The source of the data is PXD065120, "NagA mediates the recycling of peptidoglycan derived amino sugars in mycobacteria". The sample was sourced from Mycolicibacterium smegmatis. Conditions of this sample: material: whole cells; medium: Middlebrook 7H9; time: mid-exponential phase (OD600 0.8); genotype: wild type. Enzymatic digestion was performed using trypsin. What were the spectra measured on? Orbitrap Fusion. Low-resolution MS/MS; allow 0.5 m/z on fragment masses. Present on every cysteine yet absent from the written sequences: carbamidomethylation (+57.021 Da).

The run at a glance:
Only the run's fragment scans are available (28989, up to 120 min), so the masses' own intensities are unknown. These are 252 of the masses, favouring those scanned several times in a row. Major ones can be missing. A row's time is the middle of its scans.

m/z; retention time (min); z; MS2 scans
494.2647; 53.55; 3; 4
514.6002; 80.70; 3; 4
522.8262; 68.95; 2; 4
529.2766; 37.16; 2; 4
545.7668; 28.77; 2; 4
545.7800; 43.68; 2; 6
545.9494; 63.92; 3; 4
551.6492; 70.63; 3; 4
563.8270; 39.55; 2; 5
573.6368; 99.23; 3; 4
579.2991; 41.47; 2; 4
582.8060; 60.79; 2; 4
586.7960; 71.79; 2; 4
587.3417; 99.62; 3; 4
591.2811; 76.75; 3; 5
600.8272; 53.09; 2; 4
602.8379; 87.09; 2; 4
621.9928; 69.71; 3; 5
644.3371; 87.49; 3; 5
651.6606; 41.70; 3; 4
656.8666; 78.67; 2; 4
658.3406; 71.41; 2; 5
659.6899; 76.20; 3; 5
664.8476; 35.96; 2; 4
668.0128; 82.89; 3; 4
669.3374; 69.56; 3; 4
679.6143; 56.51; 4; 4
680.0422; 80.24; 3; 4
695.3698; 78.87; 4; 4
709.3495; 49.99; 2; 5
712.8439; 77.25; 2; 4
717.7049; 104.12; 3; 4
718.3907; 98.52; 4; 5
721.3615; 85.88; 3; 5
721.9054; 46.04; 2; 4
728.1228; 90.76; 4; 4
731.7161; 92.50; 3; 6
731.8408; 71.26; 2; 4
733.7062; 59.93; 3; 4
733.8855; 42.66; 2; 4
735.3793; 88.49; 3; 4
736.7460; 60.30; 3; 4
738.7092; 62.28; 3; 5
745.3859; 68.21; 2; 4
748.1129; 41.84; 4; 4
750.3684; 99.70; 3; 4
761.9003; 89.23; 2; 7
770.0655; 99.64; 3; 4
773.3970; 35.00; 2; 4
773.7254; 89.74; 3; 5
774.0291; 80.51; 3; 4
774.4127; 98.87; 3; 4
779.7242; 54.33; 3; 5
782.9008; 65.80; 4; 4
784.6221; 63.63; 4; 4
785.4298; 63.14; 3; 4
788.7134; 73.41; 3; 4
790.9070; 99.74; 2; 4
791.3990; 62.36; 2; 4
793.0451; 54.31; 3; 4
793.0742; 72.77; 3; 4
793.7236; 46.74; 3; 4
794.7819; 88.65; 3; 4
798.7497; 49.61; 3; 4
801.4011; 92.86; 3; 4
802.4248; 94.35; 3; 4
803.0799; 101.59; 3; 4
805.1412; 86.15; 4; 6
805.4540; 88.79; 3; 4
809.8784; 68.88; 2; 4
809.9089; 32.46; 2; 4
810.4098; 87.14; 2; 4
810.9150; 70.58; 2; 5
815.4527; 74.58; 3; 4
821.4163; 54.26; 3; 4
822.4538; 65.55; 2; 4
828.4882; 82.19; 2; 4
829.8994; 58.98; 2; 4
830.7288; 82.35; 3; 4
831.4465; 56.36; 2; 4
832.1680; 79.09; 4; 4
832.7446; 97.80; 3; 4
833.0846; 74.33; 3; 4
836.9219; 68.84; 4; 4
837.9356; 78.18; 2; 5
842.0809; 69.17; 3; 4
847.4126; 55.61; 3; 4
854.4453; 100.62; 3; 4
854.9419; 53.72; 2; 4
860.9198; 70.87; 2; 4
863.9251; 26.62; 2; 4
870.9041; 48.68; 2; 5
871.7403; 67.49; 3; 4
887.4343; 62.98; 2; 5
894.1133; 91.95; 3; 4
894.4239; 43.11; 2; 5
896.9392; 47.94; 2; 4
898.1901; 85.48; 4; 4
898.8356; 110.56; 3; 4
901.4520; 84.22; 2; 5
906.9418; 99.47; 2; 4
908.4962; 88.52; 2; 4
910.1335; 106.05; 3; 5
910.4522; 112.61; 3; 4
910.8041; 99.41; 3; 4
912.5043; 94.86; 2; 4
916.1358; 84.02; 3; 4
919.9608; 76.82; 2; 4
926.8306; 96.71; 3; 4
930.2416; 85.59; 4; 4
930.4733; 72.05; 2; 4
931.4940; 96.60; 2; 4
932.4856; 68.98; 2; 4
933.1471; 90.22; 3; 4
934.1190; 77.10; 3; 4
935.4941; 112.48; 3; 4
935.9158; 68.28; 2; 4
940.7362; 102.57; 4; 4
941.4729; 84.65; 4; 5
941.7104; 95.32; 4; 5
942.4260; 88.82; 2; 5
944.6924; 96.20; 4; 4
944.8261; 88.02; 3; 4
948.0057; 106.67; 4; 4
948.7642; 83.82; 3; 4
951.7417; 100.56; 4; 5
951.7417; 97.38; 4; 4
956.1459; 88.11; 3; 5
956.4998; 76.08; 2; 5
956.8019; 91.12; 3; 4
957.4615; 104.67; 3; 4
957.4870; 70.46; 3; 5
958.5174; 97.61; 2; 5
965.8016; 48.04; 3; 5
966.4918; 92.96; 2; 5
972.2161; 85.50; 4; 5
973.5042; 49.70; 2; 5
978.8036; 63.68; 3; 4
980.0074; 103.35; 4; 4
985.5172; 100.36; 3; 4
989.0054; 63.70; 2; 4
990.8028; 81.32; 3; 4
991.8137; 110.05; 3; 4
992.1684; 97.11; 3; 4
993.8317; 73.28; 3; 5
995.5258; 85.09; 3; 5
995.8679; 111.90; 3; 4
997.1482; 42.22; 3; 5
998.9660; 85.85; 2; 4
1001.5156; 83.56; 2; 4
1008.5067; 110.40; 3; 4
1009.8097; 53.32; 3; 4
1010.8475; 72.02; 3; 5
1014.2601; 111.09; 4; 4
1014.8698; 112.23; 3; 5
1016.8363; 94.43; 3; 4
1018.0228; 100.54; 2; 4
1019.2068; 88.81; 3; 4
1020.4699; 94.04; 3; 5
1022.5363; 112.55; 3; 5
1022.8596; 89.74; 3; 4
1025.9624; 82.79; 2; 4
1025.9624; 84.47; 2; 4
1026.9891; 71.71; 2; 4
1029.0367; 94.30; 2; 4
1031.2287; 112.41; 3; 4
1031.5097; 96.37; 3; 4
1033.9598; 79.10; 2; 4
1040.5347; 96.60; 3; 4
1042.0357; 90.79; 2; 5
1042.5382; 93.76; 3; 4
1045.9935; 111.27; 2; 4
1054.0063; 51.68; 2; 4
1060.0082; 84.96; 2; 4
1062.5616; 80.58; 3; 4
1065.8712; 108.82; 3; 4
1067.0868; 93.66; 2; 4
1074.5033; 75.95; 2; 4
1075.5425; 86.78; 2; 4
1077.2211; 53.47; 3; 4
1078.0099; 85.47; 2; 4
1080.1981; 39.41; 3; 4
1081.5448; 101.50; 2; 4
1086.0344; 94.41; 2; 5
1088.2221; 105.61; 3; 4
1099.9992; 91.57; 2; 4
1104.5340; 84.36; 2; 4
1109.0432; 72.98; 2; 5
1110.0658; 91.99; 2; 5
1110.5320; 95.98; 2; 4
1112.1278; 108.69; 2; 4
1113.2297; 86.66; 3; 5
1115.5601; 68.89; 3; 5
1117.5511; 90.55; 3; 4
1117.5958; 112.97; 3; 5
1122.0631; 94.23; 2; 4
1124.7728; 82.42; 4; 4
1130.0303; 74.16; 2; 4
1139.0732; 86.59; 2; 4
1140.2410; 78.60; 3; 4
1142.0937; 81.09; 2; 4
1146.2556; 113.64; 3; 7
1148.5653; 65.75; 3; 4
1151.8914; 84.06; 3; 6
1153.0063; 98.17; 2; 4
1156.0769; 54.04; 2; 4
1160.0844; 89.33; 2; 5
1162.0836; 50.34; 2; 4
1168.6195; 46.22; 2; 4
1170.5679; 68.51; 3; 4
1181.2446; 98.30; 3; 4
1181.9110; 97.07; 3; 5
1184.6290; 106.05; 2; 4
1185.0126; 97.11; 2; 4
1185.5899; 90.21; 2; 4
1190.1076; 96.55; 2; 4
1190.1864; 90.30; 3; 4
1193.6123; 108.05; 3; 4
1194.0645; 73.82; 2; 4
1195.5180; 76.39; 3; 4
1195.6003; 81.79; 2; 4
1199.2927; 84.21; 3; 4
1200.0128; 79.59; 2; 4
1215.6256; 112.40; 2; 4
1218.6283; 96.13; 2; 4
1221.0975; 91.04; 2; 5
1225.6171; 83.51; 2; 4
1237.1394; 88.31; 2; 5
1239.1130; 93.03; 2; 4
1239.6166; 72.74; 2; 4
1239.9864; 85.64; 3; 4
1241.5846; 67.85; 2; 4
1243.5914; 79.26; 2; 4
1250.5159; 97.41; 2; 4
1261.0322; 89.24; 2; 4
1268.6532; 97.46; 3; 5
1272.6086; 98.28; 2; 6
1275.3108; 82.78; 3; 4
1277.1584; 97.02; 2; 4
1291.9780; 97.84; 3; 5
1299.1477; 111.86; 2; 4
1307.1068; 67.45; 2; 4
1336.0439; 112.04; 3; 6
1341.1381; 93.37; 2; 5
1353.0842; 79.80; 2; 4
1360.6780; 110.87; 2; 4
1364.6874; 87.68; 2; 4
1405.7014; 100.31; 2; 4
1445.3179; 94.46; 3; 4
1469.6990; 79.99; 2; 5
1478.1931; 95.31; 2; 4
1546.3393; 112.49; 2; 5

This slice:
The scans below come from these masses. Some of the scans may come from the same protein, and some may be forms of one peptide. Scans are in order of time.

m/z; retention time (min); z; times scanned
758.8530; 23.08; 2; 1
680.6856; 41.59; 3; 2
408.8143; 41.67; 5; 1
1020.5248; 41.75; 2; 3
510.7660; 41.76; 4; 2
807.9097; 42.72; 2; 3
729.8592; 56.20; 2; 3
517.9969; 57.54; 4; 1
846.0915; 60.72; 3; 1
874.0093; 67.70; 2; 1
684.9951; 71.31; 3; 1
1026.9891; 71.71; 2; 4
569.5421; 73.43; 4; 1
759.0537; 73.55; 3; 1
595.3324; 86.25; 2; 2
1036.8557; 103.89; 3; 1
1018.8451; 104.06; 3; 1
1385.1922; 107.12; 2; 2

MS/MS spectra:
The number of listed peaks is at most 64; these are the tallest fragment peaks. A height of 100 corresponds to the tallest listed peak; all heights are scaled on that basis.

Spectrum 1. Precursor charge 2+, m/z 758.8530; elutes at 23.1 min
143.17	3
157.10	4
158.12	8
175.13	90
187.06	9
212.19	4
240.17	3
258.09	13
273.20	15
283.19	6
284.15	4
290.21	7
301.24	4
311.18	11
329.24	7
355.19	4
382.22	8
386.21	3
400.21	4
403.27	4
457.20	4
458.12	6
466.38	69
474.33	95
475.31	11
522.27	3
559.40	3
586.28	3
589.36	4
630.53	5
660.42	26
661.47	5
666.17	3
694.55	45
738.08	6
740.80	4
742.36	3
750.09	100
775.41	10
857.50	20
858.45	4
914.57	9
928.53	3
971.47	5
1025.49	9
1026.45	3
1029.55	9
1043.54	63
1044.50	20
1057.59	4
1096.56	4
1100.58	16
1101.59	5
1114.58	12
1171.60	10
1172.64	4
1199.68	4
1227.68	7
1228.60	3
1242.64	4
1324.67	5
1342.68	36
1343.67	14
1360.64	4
Identified fragments:
* 157.10 = y1-H2O+
* 158.12 = y1-NH3+
* 175.13 = y1+
* 187.06 = b2+
* 240.17 = b3-H2O+
* 258.09 = b3+
* 273.20 = y2-NH3+
* 290.21 = y2+
* 301.24 = a4+
* 311.18 = b4-H2O+
* 329.24 = b4+
* 382.22 = b5-H2O+
* 386.21 = y3-NH3+
* 400.21 = b5+
* 403.27 = y3+
* 466.38 = y8++
* 474.33 = y4+
* 475.31 = y4+ isotope
* 559.40 = y10++
* 586.28 = b7+
* 589.36 = y5+
* 630.53 = y12++
* 660.42 = y6+
* 661.47 = y6+ isotope
* 694.55 = y14++
* 742.36 = b8+
* 750.09 = precursor-H2O++
* 775.41 = y7+
* 857.50 = b9+
* 858.45 = b9+ isotope
* 914.57 = y8-NH3+
* 928.53 = b10+
* 1025.49 = b11-H2O+
* 1029.55 = y9-NH3+
* 1043.54 = b11+
* 1044.50 = b11+ isotope
* 1096.56 = b12-H2O+
* 1100.58 = y10-NH3+
* 1101.59 = y10-NH3+ isotope
* 1114.58 = b12+
* 1171.60 = y11-NH3+
* 1172.64 = y11-NH3+ isotope
* 1199.68 = a13+
* 1227.68 = b13+
* 1228.60 = b13+ isotope
* 1242.64 = y12-NH3+
* 1324.67 = b14-H2O+
* 1342.68 = b14+
* 1343.67 = b14+ isotope
Proposed peptides:
* EGAAAADRDADAIDR (prob. 99%)

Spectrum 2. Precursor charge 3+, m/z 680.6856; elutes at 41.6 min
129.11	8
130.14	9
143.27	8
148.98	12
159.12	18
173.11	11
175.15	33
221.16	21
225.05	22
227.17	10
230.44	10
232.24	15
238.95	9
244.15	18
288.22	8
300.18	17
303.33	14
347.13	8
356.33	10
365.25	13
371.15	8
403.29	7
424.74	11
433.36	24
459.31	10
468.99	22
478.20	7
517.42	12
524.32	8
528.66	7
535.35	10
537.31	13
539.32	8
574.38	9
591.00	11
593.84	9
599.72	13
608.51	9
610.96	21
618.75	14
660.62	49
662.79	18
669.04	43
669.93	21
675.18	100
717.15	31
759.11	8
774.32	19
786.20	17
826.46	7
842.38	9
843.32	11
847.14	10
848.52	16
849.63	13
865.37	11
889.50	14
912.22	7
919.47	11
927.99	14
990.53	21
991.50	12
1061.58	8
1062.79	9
Identified fragments:
* 159.12 = Imm-W
* 175.15 = y1+
* 230.44 = y3++
* 244.15 = b2+
* 356.33 = y5++
* 433.36 = y7++
* 459.31 = y3+
* 468.99 = y8++
* 524.32 = y13+++
* 537.31 = y9++
* 574.38 = y4+
* 610.96 = y10++
* 660.62 = y11++
* 717.15 = y12++
* 842.38 = y14++
* 865.37 = y7+
Proposed peptides:
* WGLNHLVFHAPGHDQRR (prob. 99%)

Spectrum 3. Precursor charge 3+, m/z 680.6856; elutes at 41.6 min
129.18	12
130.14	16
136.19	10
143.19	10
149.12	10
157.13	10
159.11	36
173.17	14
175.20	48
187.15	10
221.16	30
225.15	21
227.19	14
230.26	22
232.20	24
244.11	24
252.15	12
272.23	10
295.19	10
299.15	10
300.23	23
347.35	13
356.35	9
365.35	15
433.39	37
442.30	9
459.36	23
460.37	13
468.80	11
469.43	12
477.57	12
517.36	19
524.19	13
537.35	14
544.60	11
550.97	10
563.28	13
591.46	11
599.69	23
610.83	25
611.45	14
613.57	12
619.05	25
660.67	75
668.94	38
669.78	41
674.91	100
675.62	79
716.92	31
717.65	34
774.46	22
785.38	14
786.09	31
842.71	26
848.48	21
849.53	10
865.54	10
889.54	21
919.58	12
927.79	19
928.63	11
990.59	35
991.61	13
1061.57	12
The same precursor as scan 2 and at about the same time. Shared peaks include scan 2's y7++, y8++, y9++, y10++, y11++, y12++, y13+++ and y14++.
Identified fragments:
* 157.13 = y1-H2O+
* 159.11 = Imm-W
* 175.20 = y1+
* 230.26 = y3++
* 244.11 = b2+
* 356.35 = y5++
* 433.39 = y7++
* 442.30 = y3-NH3+
* 459.36 = y3+
* 468.80 = y8++
* 524.19 = y13+++
* 537.35 = y9++
* 610.83 = y10++
* 619.05 = y16+++
* 660.67 = y11++
* 674.91 = precursor-H2O+++
* 716.92 = y12++
* 785.38 = y13++
* 842.71 = y14++
* 848.48 = y7-NH3+
* 849.53 = y7-NH3+ isotope
* 865.54 = y7+
* 927.79 = y16++
Proposed peptides:
* WGLNHLVFHAPGHDQRR (prob. 99%)

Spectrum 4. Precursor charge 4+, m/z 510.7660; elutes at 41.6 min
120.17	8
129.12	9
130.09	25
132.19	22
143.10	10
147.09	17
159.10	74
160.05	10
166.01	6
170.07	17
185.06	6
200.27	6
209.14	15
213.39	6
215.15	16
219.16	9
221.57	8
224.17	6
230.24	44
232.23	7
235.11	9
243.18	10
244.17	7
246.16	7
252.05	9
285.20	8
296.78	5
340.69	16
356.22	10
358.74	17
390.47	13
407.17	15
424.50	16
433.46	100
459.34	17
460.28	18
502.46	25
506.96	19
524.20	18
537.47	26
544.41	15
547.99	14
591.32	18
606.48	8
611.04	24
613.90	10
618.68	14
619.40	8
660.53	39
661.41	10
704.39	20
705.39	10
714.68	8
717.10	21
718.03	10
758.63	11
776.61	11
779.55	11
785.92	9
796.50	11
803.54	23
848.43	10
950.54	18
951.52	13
The same neutral mass as scan 2, at another charge and at about the same time. Shared peaks include that scan's y3++, y5++, y7++, y9++, y10++, y11++, y12++ and y13+++.
Identified fragments:
* 120.17 = Imm-F
* 159.10 = Imm-W
* 166.01 = y2++
* 230.24 = y3++
* 356.22 = y5++
* 358.74 = y9+++
* 433.46 = y7++
* 459.34 = y3+
* 524.20 = y13+++
* 537.47 = y9++
* 591.32 = b5-NH3+
* 611.04 = y10++
* 660.53 = y11++
* 704.39 = b6-NH3+
* 705.39 = b6-NH3+ isotope
* 717.10 = y12++
* 848.43 = y7-NH3+
Proposed peptides:
* WGLNHLVFHAPGHDQRR (prob. 99%)

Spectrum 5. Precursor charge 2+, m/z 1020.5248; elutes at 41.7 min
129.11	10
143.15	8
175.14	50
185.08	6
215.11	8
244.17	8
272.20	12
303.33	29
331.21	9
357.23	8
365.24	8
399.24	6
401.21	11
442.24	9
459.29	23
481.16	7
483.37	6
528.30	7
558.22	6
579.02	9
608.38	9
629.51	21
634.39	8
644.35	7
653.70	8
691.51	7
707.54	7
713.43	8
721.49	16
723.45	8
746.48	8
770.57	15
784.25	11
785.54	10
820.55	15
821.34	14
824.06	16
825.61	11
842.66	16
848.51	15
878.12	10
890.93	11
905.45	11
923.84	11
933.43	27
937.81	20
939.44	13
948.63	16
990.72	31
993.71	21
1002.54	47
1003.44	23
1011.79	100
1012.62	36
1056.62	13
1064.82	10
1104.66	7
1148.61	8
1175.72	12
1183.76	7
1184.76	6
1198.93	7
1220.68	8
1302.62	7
The same neutral mass as scan 2, in a different charge state and at about the same time. The peaks in common include scan 2's b2+, y1+, y3+ and y14++.
Identified fragments:
* 175.14 = y1+
* 244.17 = b2+
* 331.21 = y2+
* 357.23 = b3+
* 442.24 = y3-NH3+
* 459.29 = y3+
* 528.30 = y9-H2O++
* 608.38 = b5+
* 721.49 = b6+
* 785.54 = y13++
* 820.55 = b7+
* 842.66 = y14++
* 848.51 = y7-NH3+
* 1011.79 = precursor-H2O++
* 1056.62 = y9-NH3+
* 1104.66 = b9+
* 1175.72 = b10+
* 1220.68 = y10+
* 1302.62 = y11-NH3+
Proposed peptides:
* WGLNHLVFHAPGHDQRR (prob. 99%)

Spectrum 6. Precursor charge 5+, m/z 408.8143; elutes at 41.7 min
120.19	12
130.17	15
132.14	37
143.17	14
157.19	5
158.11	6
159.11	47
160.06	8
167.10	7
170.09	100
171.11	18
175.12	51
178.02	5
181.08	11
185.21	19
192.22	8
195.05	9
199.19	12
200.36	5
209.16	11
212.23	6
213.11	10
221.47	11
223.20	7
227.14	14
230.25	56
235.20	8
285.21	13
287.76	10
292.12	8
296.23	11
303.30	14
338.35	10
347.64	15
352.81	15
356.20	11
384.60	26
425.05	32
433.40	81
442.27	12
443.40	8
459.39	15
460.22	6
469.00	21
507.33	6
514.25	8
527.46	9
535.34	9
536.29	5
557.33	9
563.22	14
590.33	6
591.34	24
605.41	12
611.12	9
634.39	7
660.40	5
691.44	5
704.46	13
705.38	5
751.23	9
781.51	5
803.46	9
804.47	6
The same neutral mass as scan 2, at another charge and at about the same time. Shared peaks include scan 2's y1+, y3+, y3++, y5++, y7++, y8++, y10++ and y11++.
Identified fragments:
* 120.19 = Imm-F
* 158.11 = y1-NH3+
* 159.11 = Imm-W
* 175.12 = y1+
* 230.25 = y3++
* 287.76 = y4++
* 356.20 = y5++
* 425.05 = b11+++
* 433.40 = y7++
* 442.27 = y3-NH3+
* 459.39 = y3+
* 460.22 = y3+ isotope
* 469.00 = y8++
* 557.33 = y4-NH3+
* 590.33 = b5-H2O+
* 591.34 = b5-NH3+
* 611.12 = y10++
* 660.40 = y11++
* 803.46 = b7-NH3+
Proposed peptides:
* WGLNHLVFHAPGHDQRR (prob. 99%)

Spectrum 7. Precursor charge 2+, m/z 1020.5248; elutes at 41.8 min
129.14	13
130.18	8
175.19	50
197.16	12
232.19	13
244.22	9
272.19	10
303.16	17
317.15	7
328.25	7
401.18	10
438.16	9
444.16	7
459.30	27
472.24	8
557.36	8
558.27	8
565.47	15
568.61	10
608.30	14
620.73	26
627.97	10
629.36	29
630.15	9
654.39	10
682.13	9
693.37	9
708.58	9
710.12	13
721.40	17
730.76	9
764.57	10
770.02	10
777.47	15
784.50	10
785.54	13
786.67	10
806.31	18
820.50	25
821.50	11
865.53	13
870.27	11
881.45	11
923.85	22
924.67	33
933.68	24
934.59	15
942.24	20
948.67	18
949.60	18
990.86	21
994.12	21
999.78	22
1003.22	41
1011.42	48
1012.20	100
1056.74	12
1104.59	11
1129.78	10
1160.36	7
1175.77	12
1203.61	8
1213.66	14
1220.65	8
The same precursor as scan 5 and at about the same time. Shared peaks include scan 5's b6+, b7+, b9+, b10+, y1+, y3+, y10+ and y13++.
Identified fragments:
* 175.19 = y1+
* 244.22 = b2+
* 459.30 = y3+
* 557.36 = y4-NH3+
* 608.30 = b5+
* 693.37 = a6+ or y5-H2O+
* 721.40 = b6+
* 785.54 = y13++
* 820.50 = b7+
* 821.50 = b7+ isotope
* 865.53 = y7+
* 924.67 = b16-H2O++
* 933.68 = b16++
* 949.60 = b8-H2O+
* 1011.42 = precursor-H2O++
* 1104.59 = b9+
* 1175.77 = b10+
* 1203.61 = y10-NH3+
* 1220.65 = y10+
Proposed peptides:
* WGLNHLVFHAPGHDQRR (prob. 99%)

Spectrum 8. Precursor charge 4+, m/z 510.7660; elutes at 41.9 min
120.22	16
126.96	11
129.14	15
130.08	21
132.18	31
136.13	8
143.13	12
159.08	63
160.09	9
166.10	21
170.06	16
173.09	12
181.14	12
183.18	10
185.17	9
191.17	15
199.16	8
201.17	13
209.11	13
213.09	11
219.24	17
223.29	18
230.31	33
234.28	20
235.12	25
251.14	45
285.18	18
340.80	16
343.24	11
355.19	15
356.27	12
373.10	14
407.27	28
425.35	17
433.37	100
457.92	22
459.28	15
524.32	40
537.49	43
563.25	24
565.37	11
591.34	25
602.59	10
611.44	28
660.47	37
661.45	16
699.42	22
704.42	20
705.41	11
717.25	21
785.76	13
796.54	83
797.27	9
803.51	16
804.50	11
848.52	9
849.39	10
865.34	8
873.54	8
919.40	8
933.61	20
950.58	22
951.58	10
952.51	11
Same precursor as scan 4 and at about the same time. Shared peaks include that scan's y3+, y3++, y7++, y9++, y11++, y12++ and y13+++.
Identified fragments:
* 120.22 = Imm-F
* 159.08 = Imm-W
* 230.31 = y3++
* 433.37 = y7++
* 459.28 = y3+
* 524.32 = y13+++
* 537.49 = y9++
* 591.34 = b5-NH3+
* 660.47 = y11++
* 704.42 = b6-NH3+
* 705.41 = b6-NH3+ isotope
* 717.25 = y12++
* 785.76 = y13++
* 803.51 = b7-NH3+
* 865.34 = y7+
* 919.40 = y8-NH3+
* 933.61 = b16++
Proposed peptides:
* WGLNHLVFHAPGHDQRR (prob. 99%)

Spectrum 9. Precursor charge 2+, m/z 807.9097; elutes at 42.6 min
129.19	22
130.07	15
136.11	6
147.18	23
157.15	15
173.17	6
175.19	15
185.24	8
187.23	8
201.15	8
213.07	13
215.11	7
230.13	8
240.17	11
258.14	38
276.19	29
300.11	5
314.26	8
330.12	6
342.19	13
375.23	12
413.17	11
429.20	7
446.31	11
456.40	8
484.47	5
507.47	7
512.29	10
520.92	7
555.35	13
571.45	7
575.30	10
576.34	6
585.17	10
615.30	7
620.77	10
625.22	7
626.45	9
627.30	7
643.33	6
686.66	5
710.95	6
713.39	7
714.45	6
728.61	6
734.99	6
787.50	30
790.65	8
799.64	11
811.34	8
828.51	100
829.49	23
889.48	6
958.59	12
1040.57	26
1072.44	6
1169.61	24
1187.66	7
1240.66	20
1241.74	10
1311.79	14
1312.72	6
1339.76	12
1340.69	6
Identified fragments:
* 129.19 = a1+ or y1-H2O+
* 147.18 = y1+
* 258.14 = y2-H2O+
* 276.19 = y2+
* 375.23 = y3+
* 429.20 = y4-NH3+
* 446.31 = y4+
* 456.40 = b3+
* 520.92 = b9++
* 555.35 = b4+
* 571.45 = y11-H2O++
* 575.30 = y5+
* 626.45 = b5+
* 713.39 = b6+
* 734.99 = b13++
* 787.50 = y7+
* 828.51 = b7+
* 829.49 = b7+ isotope
* 1040.57 = b9+
* 1169.61 = b10+
* 1240.66 = b11+
* 1241.74 = b11+ isotope
* 1339.76 = b12+
* 1340.69 = b12+ isotope
Proposed peptides:
* RWIVASDPDEAVEK (prob. 99%)

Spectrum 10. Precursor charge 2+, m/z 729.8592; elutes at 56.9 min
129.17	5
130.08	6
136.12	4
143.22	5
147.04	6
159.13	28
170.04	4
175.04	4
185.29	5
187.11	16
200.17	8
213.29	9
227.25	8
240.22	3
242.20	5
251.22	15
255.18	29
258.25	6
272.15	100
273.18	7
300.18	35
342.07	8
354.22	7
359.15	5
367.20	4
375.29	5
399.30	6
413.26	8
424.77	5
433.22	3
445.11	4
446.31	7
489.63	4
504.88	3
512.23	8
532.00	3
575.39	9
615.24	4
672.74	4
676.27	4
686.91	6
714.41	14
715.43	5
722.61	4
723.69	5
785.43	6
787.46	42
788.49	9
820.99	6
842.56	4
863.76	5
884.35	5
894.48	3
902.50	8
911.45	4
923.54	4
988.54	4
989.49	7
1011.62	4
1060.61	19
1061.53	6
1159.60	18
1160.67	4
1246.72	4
Relative to scan 9, this peptide measures about 156.10 Da lighter. The peaks in common include that scan's y1+, y3+, y4+, y5+ and y7+. Moved by the same mass: that scan's b3+ to 300.18 (b2+ here), b4+ to 399.30 (b3+ here).
Identified fragments:
* 129.17 = y1-H2O+
* 130.08 = y1-NH3+
* 147.04 = y1+
* 258.25 = y2-H2O+
* 272.15 = a2+
* 300.18 = b2+
* 375.29 = y3+
* 399.30 = b3+
* 446.31 = y4+
* 575.39 = y5+
* 787.46 = y7+
* 788.49 = y7+ isotope
* 902.50 = y8+
* 989.49 = y9+
* 1060.61 = y10+
* 1061.53 = y10+ isotope
* 1159.60 = y11+
* 1160.67 = y11+ isotope
Proposed peptides:
* WIVASDPDEAVEK (prob. 99%)

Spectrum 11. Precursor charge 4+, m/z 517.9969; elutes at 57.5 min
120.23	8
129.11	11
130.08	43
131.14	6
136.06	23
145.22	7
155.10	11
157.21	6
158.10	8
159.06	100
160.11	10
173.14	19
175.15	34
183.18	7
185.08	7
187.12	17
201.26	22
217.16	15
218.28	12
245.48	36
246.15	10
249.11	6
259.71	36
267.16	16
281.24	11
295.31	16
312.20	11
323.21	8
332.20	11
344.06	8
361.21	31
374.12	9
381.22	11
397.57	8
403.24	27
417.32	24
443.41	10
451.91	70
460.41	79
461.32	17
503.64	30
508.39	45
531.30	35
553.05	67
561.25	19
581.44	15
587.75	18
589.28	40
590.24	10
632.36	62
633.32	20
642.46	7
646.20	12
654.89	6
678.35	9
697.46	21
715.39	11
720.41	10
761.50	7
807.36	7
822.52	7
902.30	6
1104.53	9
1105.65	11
Identified fragments:
* 120.23 = Imm-F
* 157.21 = y1-H2O+
* 158.10 = y1-NH3+
* 159.06 = Imm-W
* 175.15 = y1+
* 249.11 = b2-H2O+
* 259.71 = b5++
* 267.16 = b2+
* 295.31 = b6++
* 361.21 = y3+
* 381.22 = b4+
* 417.32 = b8++
* 451.91 = b9-H2O++
* 460.41 = y4+
* 461.32 = y4+ isotope
* 508.39 = b10-H2O++
* 531.30 = y5+
* 553.05 = b11++
* 561.25 = a6+
* 589.28 = b6+
* 590.24 = b6+ isotope
* 632.36 = y6+
* 633.32 = y6+ isotope
* 646.20 = b12++
* 1104.53 = b11+
Proposed peptides:
* HEGGHAPFSLAWM(ox)TAVGER (prob. 99%)

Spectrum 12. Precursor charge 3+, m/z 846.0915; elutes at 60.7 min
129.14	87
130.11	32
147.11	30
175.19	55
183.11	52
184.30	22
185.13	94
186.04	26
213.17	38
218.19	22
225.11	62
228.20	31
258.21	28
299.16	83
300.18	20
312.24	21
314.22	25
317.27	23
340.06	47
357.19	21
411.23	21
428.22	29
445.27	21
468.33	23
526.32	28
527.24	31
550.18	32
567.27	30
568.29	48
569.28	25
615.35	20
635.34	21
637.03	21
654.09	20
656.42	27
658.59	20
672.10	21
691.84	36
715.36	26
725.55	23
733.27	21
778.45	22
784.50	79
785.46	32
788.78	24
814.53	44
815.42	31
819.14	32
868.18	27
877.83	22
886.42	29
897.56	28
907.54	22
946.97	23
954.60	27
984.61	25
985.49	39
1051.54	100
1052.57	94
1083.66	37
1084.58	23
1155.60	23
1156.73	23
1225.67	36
Identified fragments:
* 129.14 = y1-H2O+
* 147.11 = y1+
* 218.19 = y2+
* 225.11 = b2+
* 299.16 = y3-H2O+
* 317.27 = y3+
* 428.22 = y4-NH3+
* 445.27 = y4+
* 568.29 = b5+
* 656.42 = b11++
* 691.84 = b12++
* 778.45 = b7+
* 784.50 = y7+
* 785.46 = y7+ isotope
* 897.56 = y8+
* 907.54 = b8+
* 985.49 = y18++
* 1083.66 = y10+
* 1084.58 = y10+ isotope
* 1225.67 = y12+
Proposed peptides:
* HSIDDPIEM(ox)EKAADALPIEQVAK (prob. 99%)

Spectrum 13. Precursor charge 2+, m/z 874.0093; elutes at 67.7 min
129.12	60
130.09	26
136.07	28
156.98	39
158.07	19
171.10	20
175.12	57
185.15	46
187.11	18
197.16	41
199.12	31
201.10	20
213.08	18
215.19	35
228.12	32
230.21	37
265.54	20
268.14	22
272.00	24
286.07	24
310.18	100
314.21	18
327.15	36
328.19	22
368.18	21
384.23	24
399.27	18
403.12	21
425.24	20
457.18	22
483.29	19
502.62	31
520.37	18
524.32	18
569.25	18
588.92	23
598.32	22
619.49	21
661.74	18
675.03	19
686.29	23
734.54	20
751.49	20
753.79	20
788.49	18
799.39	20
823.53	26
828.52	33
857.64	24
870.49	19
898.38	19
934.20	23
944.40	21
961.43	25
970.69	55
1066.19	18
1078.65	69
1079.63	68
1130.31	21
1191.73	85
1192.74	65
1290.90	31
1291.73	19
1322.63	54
Identified fragments:
* 175.12 = y1+
* 213.08 = b2-NH3+
* 230.21 = b2+
* 327.15 = b3-NH3+
* 457.18 = b4+
* 520.37 = y4+
* 734.54 = y6+
* 823.53 = y15++
* 1078.65 = y10+
* 1191.73 = y11+
* 1192.74 = y11+ isotope
* 1290.90 = y12+
* 1291.73 = y12+ isotope
Proposed peptides:
* TKNLVLGTSVLTPTFR (prob. 99%)

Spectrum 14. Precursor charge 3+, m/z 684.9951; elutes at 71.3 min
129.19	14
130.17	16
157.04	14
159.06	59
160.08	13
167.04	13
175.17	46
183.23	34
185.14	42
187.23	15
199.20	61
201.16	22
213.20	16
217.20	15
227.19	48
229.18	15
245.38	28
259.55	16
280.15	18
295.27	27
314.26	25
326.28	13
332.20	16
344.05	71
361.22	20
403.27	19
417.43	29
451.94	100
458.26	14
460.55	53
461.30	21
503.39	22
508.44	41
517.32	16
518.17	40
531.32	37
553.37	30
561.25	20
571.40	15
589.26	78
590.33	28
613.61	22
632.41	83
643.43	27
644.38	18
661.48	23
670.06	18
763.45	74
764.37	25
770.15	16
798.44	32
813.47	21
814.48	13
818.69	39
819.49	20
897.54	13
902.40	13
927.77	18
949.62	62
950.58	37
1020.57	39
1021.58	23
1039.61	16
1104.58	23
Against scan 11, the neutral mass is about 16.00 Da lighter. The peaks in common include scan 11's b6+, b6++, b8++, b11+, y1+, y3+, y5+ and y6+.
Identified fragments:
* 159.06 = Imm-W
* 175.17 = y1+
* 295.27 = b6++
* 344.05 = b7++
* 361.22 = y3+
* 417.43 = b8++
* 451.94 = b9-H2O++
* 460.55 = b9++ or y4+
* 508.44 = b14+++ or b10-H2O++
* 517.32 = b10++
* 518.17 = b5+
* 531.32 = y5+
* 571.40 = b6-H2O+ or y16-H2O+++
* 589.26 = b6+
* 590.33 = b6+ isotope
* 632.41 = y6+
* 763.45 = y7+
* 764.37 = y7+ isotope
* 949.62 = y8+
* 950.58 = y8+ isotope
* 1020.57 = y9+
* 1021.58 = y9+ isotope
* 1104.58 = b11+
Proposed peptides:
* HEGGHAPFSLAWMTAVGER (prob. 99%)

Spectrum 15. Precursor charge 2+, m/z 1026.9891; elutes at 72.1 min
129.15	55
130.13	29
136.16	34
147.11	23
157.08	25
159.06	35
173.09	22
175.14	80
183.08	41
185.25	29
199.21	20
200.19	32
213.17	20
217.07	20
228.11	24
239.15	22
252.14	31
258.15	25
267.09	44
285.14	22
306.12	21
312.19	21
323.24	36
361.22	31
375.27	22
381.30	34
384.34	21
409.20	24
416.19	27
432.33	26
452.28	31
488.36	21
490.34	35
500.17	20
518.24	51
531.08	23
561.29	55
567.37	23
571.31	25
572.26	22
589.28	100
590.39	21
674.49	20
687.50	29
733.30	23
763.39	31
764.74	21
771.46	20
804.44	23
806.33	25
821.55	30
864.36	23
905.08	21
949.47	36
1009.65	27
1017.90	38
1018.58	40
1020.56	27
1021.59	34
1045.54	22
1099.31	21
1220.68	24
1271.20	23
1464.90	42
Same neutral mass as scan 14, in a different charge state. The peaks in common include that scan's b5+, b6+, y1+, y3+, y7+, y8+ and y9+.
Identified fragments:
* 157.08 = y1-H2O+
* 159.06 = Imm-W
* 175.14 = y1+
* 239.15 = a2+
* 267.09 = b2+
* 306.12 = b3-H2O+
* 361.22 = y3+
* 381.30 = b4+
* 500.17 = b5-H2O+
* 518.24 = b5+
* 561.29 = a6+
* 567.37 = y10++
* 571.31 = b6-H2O+
* 589.28 = b6+
* 590.39 = b6+ isotope
* 763.39 = y7+
* 949.47 = y8+
* 1017.90 = precursor-H2O++
* 1020.56 = y9+
* 1220.68 = y11+
* 1464.90 = y13+
Proposed peptides:
* HEGGHAPFSLAWMTAVGER (prob. 99%)

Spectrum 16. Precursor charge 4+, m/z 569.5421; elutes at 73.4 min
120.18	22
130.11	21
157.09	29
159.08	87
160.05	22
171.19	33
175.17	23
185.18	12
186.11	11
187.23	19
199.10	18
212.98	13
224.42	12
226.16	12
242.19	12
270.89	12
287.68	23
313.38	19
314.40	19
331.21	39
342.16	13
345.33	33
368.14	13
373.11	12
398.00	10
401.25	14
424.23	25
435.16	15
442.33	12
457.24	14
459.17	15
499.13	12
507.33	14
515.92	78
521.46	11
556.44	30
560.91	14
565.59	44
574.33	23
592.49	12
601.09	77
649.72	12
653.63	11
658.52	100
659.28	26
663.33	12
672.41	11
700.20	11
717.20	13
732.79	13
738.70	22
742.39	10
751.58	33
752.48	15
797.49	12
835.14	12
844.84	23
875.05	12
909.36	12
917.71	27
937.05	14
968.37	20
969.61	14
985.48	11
Identified fragments:
* 120.18 = Imm-F
* 157.09 = b2+
* 159.08 = Imm-W
* 171.19 = b4++
* 175.17 = y1+
* 226.16 = b3-H2O+
* 287.68 = y4++
* 331.21 = y2+
* 345.33 = y5++
* 424.23 = b5-H2O+
* 442.33 = b5+
* 515.92 = y8++
* 574.33 = y4+
* 601.09 = y10++
* 658.52 = y11++
* 751.58 = y12++
* 917.71 = y15++
Proposed peptides:
* VGSPTFGQWDAVLLDDKDRR (prob. 99%)

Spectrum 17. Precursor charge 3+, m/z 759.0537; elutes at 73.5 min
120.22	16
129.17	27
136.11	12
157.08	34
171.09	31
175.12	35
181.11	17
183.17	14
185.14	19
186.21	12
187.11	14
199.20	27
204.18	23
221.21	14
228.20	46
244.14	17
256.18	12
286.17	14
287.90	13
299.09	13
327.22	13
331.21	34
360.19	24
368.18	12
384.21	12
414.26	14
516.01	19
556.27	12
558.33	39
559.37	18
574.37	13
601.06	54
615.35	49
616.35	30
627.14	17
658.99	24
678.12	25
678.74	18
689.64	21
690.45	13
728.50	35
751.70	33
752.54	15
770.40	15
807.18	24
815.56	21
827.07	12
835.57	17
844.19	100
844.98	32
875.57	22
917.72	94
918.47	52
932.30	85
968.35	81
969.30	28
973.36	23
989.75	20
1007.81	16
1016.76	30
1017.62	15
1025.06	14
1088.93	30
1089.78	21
Same neutral mass as scan 16, in a different charge state and at about the same time. The peaks in common include scan 16's b2+, y1+, y2+, y4+, y4++, y8++, y10++ and y12++.
Identified fragments:
* 120.22 = Imm-F
* 129.17 = a2+
* 157.08 = b2+
* 175.12 = y1+
* 244.14 = b3+
* 287.90 = y4++
* 331.21 = y2+
* 414.26 = a5+
* 516.01 = y8++
* 574.37 = y4+
* 601.06 = y10++
* 678.12 = y17+++
* 751.70 = y12++
* 815.56 = y13++
* 844.19 = y14++
* 917.72 = y15++ or y7+
* 968.35 = y16++
* 973.36 = b18++
* 1016.76 = y17++
* 1088.93 = y19++
Proposed peptides:
* VGSPTFGQWDAVLLDDKDRR (prob. 99%)

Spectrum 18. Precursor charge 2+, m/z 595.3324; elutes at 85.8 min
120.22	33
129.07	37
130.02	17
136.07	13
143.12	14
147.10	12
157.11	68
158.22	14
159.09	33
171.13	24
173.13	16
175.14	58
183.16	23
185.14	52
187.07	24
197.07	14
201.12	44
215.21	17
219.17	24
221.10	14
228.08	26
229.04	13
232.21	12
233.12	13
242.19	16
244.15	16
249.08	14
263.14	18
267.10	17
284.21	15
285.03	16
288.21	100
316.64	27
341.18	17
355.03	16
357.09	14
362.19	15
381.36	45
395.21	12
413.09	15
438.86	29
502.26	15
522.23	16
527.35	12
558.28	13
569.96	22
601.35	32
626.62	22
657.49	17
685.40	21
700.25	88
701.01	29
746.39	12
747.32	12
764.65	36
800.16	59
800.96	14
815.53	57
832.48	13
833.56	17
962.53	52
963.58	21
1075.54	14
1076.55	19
Identified fragments:
* 120.22 = Imm-F
* 129.07 = b2+
* 157.11 = y1-H2O+
* 175.14 = y1+
* 228.08 = b3+
* 288.21 = y2+
* 502.26 = y4+
* 601.35 = y5+
* 700.25 = y6+
* 815.53 = y7+
* 962.53 = y8+
* 963.58 = y8+ isotope
Proposed peptides:
* GAVFDVVVDIR (prob. 99%)

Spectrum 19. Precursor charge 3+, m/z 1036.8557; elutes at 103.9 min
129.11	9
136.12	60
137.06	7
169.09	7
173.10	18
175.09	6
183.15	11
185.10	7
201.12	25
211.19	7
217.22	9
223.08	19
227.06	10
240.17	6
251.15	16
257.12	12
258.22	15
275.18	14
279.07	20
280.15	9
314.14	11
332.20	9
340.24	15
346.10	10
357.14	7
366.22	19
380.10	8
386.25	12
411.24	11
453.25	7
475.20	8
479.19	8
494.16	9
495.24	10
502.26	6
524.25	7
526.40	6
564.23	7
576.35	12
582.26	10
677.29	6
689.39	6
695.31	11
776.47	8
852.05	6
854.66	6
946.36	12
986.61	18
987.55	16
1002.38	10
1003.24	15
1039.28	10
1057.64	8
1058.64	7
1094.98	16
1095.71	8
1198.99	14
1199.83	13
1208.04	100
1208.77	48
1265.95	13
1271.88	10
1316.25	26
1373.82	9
Identified fragments:
* 129.11 = y1-H2O+
* 136.12 = Imm-Y
* 173.10 = a2+
* 183.15 = b2-H2O+
* 201.12 = b2+
* 240.17 = b4++
* 257.12 = y2-H2O+
* 258.22 = y2-NH3+
* 275.18 = y2+
* 346.10 = b3-H2O+
* 386.25 = y3-H2O+
* 475.20 = y4+
* 479.19 = b4+
* 576.35 = y5+
* 677.29 = b6-H2O+
* 689.39 = y6+
* 695.31 = b6+
* 776.47 = y7+
* 946.36 = y16++
* 986.61 = y9+
* 1002.38 = y17++
* 1057.64 = y10+
* 1094.98 = y19++
* 1208.04 = y21++
Proposed peptides:
* ISYDTDPELALENTRFWAPLSLTAEQK (prob. 99%)

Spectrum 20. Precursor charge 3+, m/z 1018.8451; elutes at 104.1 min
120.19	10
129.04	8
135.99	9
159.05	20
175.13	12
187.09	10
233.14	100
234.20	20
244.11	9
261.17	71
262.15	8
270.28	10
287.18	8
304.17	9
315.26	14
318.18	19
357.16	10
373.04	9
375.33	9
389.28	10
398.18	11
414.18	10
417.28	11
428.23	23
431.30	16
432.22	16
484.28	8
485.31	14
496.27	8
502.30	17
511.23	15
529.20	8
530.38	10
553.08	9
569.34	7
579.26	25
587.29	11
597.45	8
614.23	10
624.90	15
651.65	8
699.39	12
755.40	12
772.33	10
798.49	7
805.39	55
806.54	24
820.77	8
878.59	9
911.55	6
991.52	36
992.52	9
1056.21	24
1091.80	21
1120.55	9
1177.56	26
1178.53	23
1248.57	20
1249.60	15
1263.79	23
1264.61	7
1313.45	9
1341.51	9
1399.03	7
Identified fragments:
* 120.19 = Imm-F
* 135.99 = Imm-Y
* 159.05 = Imm-W
* 175.13 = y1+
* 233.14 = a2+
* 261.17 = b2+
* 287.18 = y2-NH3+
* 304.17 = y2+
* 431.30 = b4+
* 432.22 = y3+
* 496.27 = y7++
* 502.30 = a5+
* 530.38 = b5+
* 569.34 = b6-H2O+
* 579.26 = y4+
* 587.29 = b6+
* 624.90 = y10++
* 805.39 = y6+
* 806.54 = y6+ isotope
* 820.77 = y14++
* 991.52 = y7+
* 992.52 = y7+ isotope
* 1120.55 = y8+
* 1177.56 = y9+
* 1178.53 = y9+ isotope
* 1248.57 = y10+
* 1249.60 = y10+ isotope
* 1341.51 = y25++
Proposed peptides:
* IFLGVGTGEALNEIATGYAGEWPEFKER (prob. 99%)

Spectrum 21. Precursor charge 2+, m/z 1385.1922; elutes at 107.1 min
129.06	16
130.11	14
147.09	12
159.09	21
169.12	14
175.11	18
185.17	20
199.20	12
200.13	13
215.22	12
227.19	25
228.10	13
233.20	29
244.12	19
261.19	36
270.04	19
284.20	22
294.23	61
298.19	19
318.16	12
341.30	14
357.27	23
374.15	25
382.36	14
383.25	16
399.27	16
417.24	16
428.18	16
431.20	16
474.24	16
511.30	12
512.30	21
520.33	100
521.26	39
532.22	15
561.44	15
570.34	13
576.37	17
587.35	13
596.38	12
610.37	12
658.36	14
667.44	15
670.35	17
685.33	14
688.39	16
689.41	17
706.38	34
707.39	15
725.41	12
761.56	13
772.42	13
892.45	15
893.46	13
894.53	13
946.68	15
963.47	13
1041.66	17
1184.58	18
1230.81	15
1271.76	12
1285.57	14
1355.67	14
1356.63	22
Compared with scan 20, this peptide measures about 285.14 Da lighter. The peaks in common include scan 20's b2+, b4+ and b6+. Moved by the same mass: scan 20's y3+ to 147.09 (y1+ here), y4+ to 294.23 (y2+ here), y6+ to 520.33 (y4+ here), y7+ to 706.38 (y5+ here), y9+ to 892.45 (y7+ here).
Identified fragments:
* 129.06 = y1-H2O+
* 147.09 = y1+
* 159.09 = Imm-W
* 233.20 = a2+
* 261.19 = b2+
* 294.23 = y2+
* 374.15 = b3+
* 431.20 = b4+
* 512.30 = b5-H2O+
* 520.33 = y4+
* 521.26 = y4+ isotope
* 587.35 = b6+
* 670.35 = b7-H2O+
* 688.39 = b7+
* 706.38 = y5+
* 707.39 = y5+ isotope
* 892.45 = y7+
* 963.47 = y8+
* 1041.66 = y19++
* 1355.67 = y12+
Proposed peptides:
* IFLGVGTGEALNEIATGYAGEWPEFK (prob. 90%)

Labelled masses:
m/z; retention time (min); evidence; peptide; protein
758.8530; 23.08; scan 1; EGAAAADRDADAIDR; fgd
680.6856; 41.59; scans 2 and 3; WGLNHLVFHAPGHDQRR; fgd
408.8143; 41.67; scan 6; WGLNHLVFHAPGHDQRR; fgd
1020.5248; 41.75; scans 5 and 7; WGLNHLVFHAPGHDQRR; fgd
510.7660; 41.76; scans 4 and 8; WGLNHLVFHAPGHDQRR; fgd
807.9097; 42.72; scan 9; RWIVASDPDEAVEK; fgd
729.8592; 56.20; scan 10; WIVASDPDEAVEK; fgd
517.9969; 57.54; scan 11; HEGGHAPFSLAWM(ox)TAVGER; fgd
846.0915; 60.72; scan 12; HSIDDPIEM(ox)EKAADALPIEQVAK; fgd
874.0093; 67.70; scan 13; TKNLVLGTSVLTPTFR; fgd
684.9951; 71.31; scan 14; HEGGHAPFSLAWMTAVGER; fgd
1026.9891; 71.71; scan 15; HEGGHAPFSLAWMTAVGER; fgd
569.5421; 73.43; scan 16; VGSPTFGQWDAVLLDDKDRR; rmlC
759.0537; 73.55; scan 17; VGSPTFGQWDAVLLDDKDRR; rmlC
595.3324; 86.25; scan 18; GAVFDVVVDIR; rmlC
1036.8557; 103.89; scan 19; ISYDTDPELALENTRFWAPLSLTAEQK; fgd
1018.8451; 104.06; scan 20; IFLGVGTGEALNEIATGYAGEWPEFKER; fgd
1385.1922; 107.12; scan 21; IFLGVGTGEALNEIATGYAGEWPEFK; fgd

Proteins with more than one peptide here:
- Scans 1, 2, 3, 4, 5, 6, 7, 8, 9, 10, 11, 12, 13, 14, 15, 19, 20 and 21: 10 peptides of F420-dependent glucose-6-phosphate dehydrogenase (fgd, A0QQJ4). These scans cover residues 46-80, 101-128, 213-227, 233-296 and 303-319 of its 336 residues.
- Scans 16, 17 and 18: 2 peptides of dTDP-4-dehydrorhamnose 3,5-epimerase (rmlC, A0QSK5). These scans cover residues 79-109 of its 201 residues.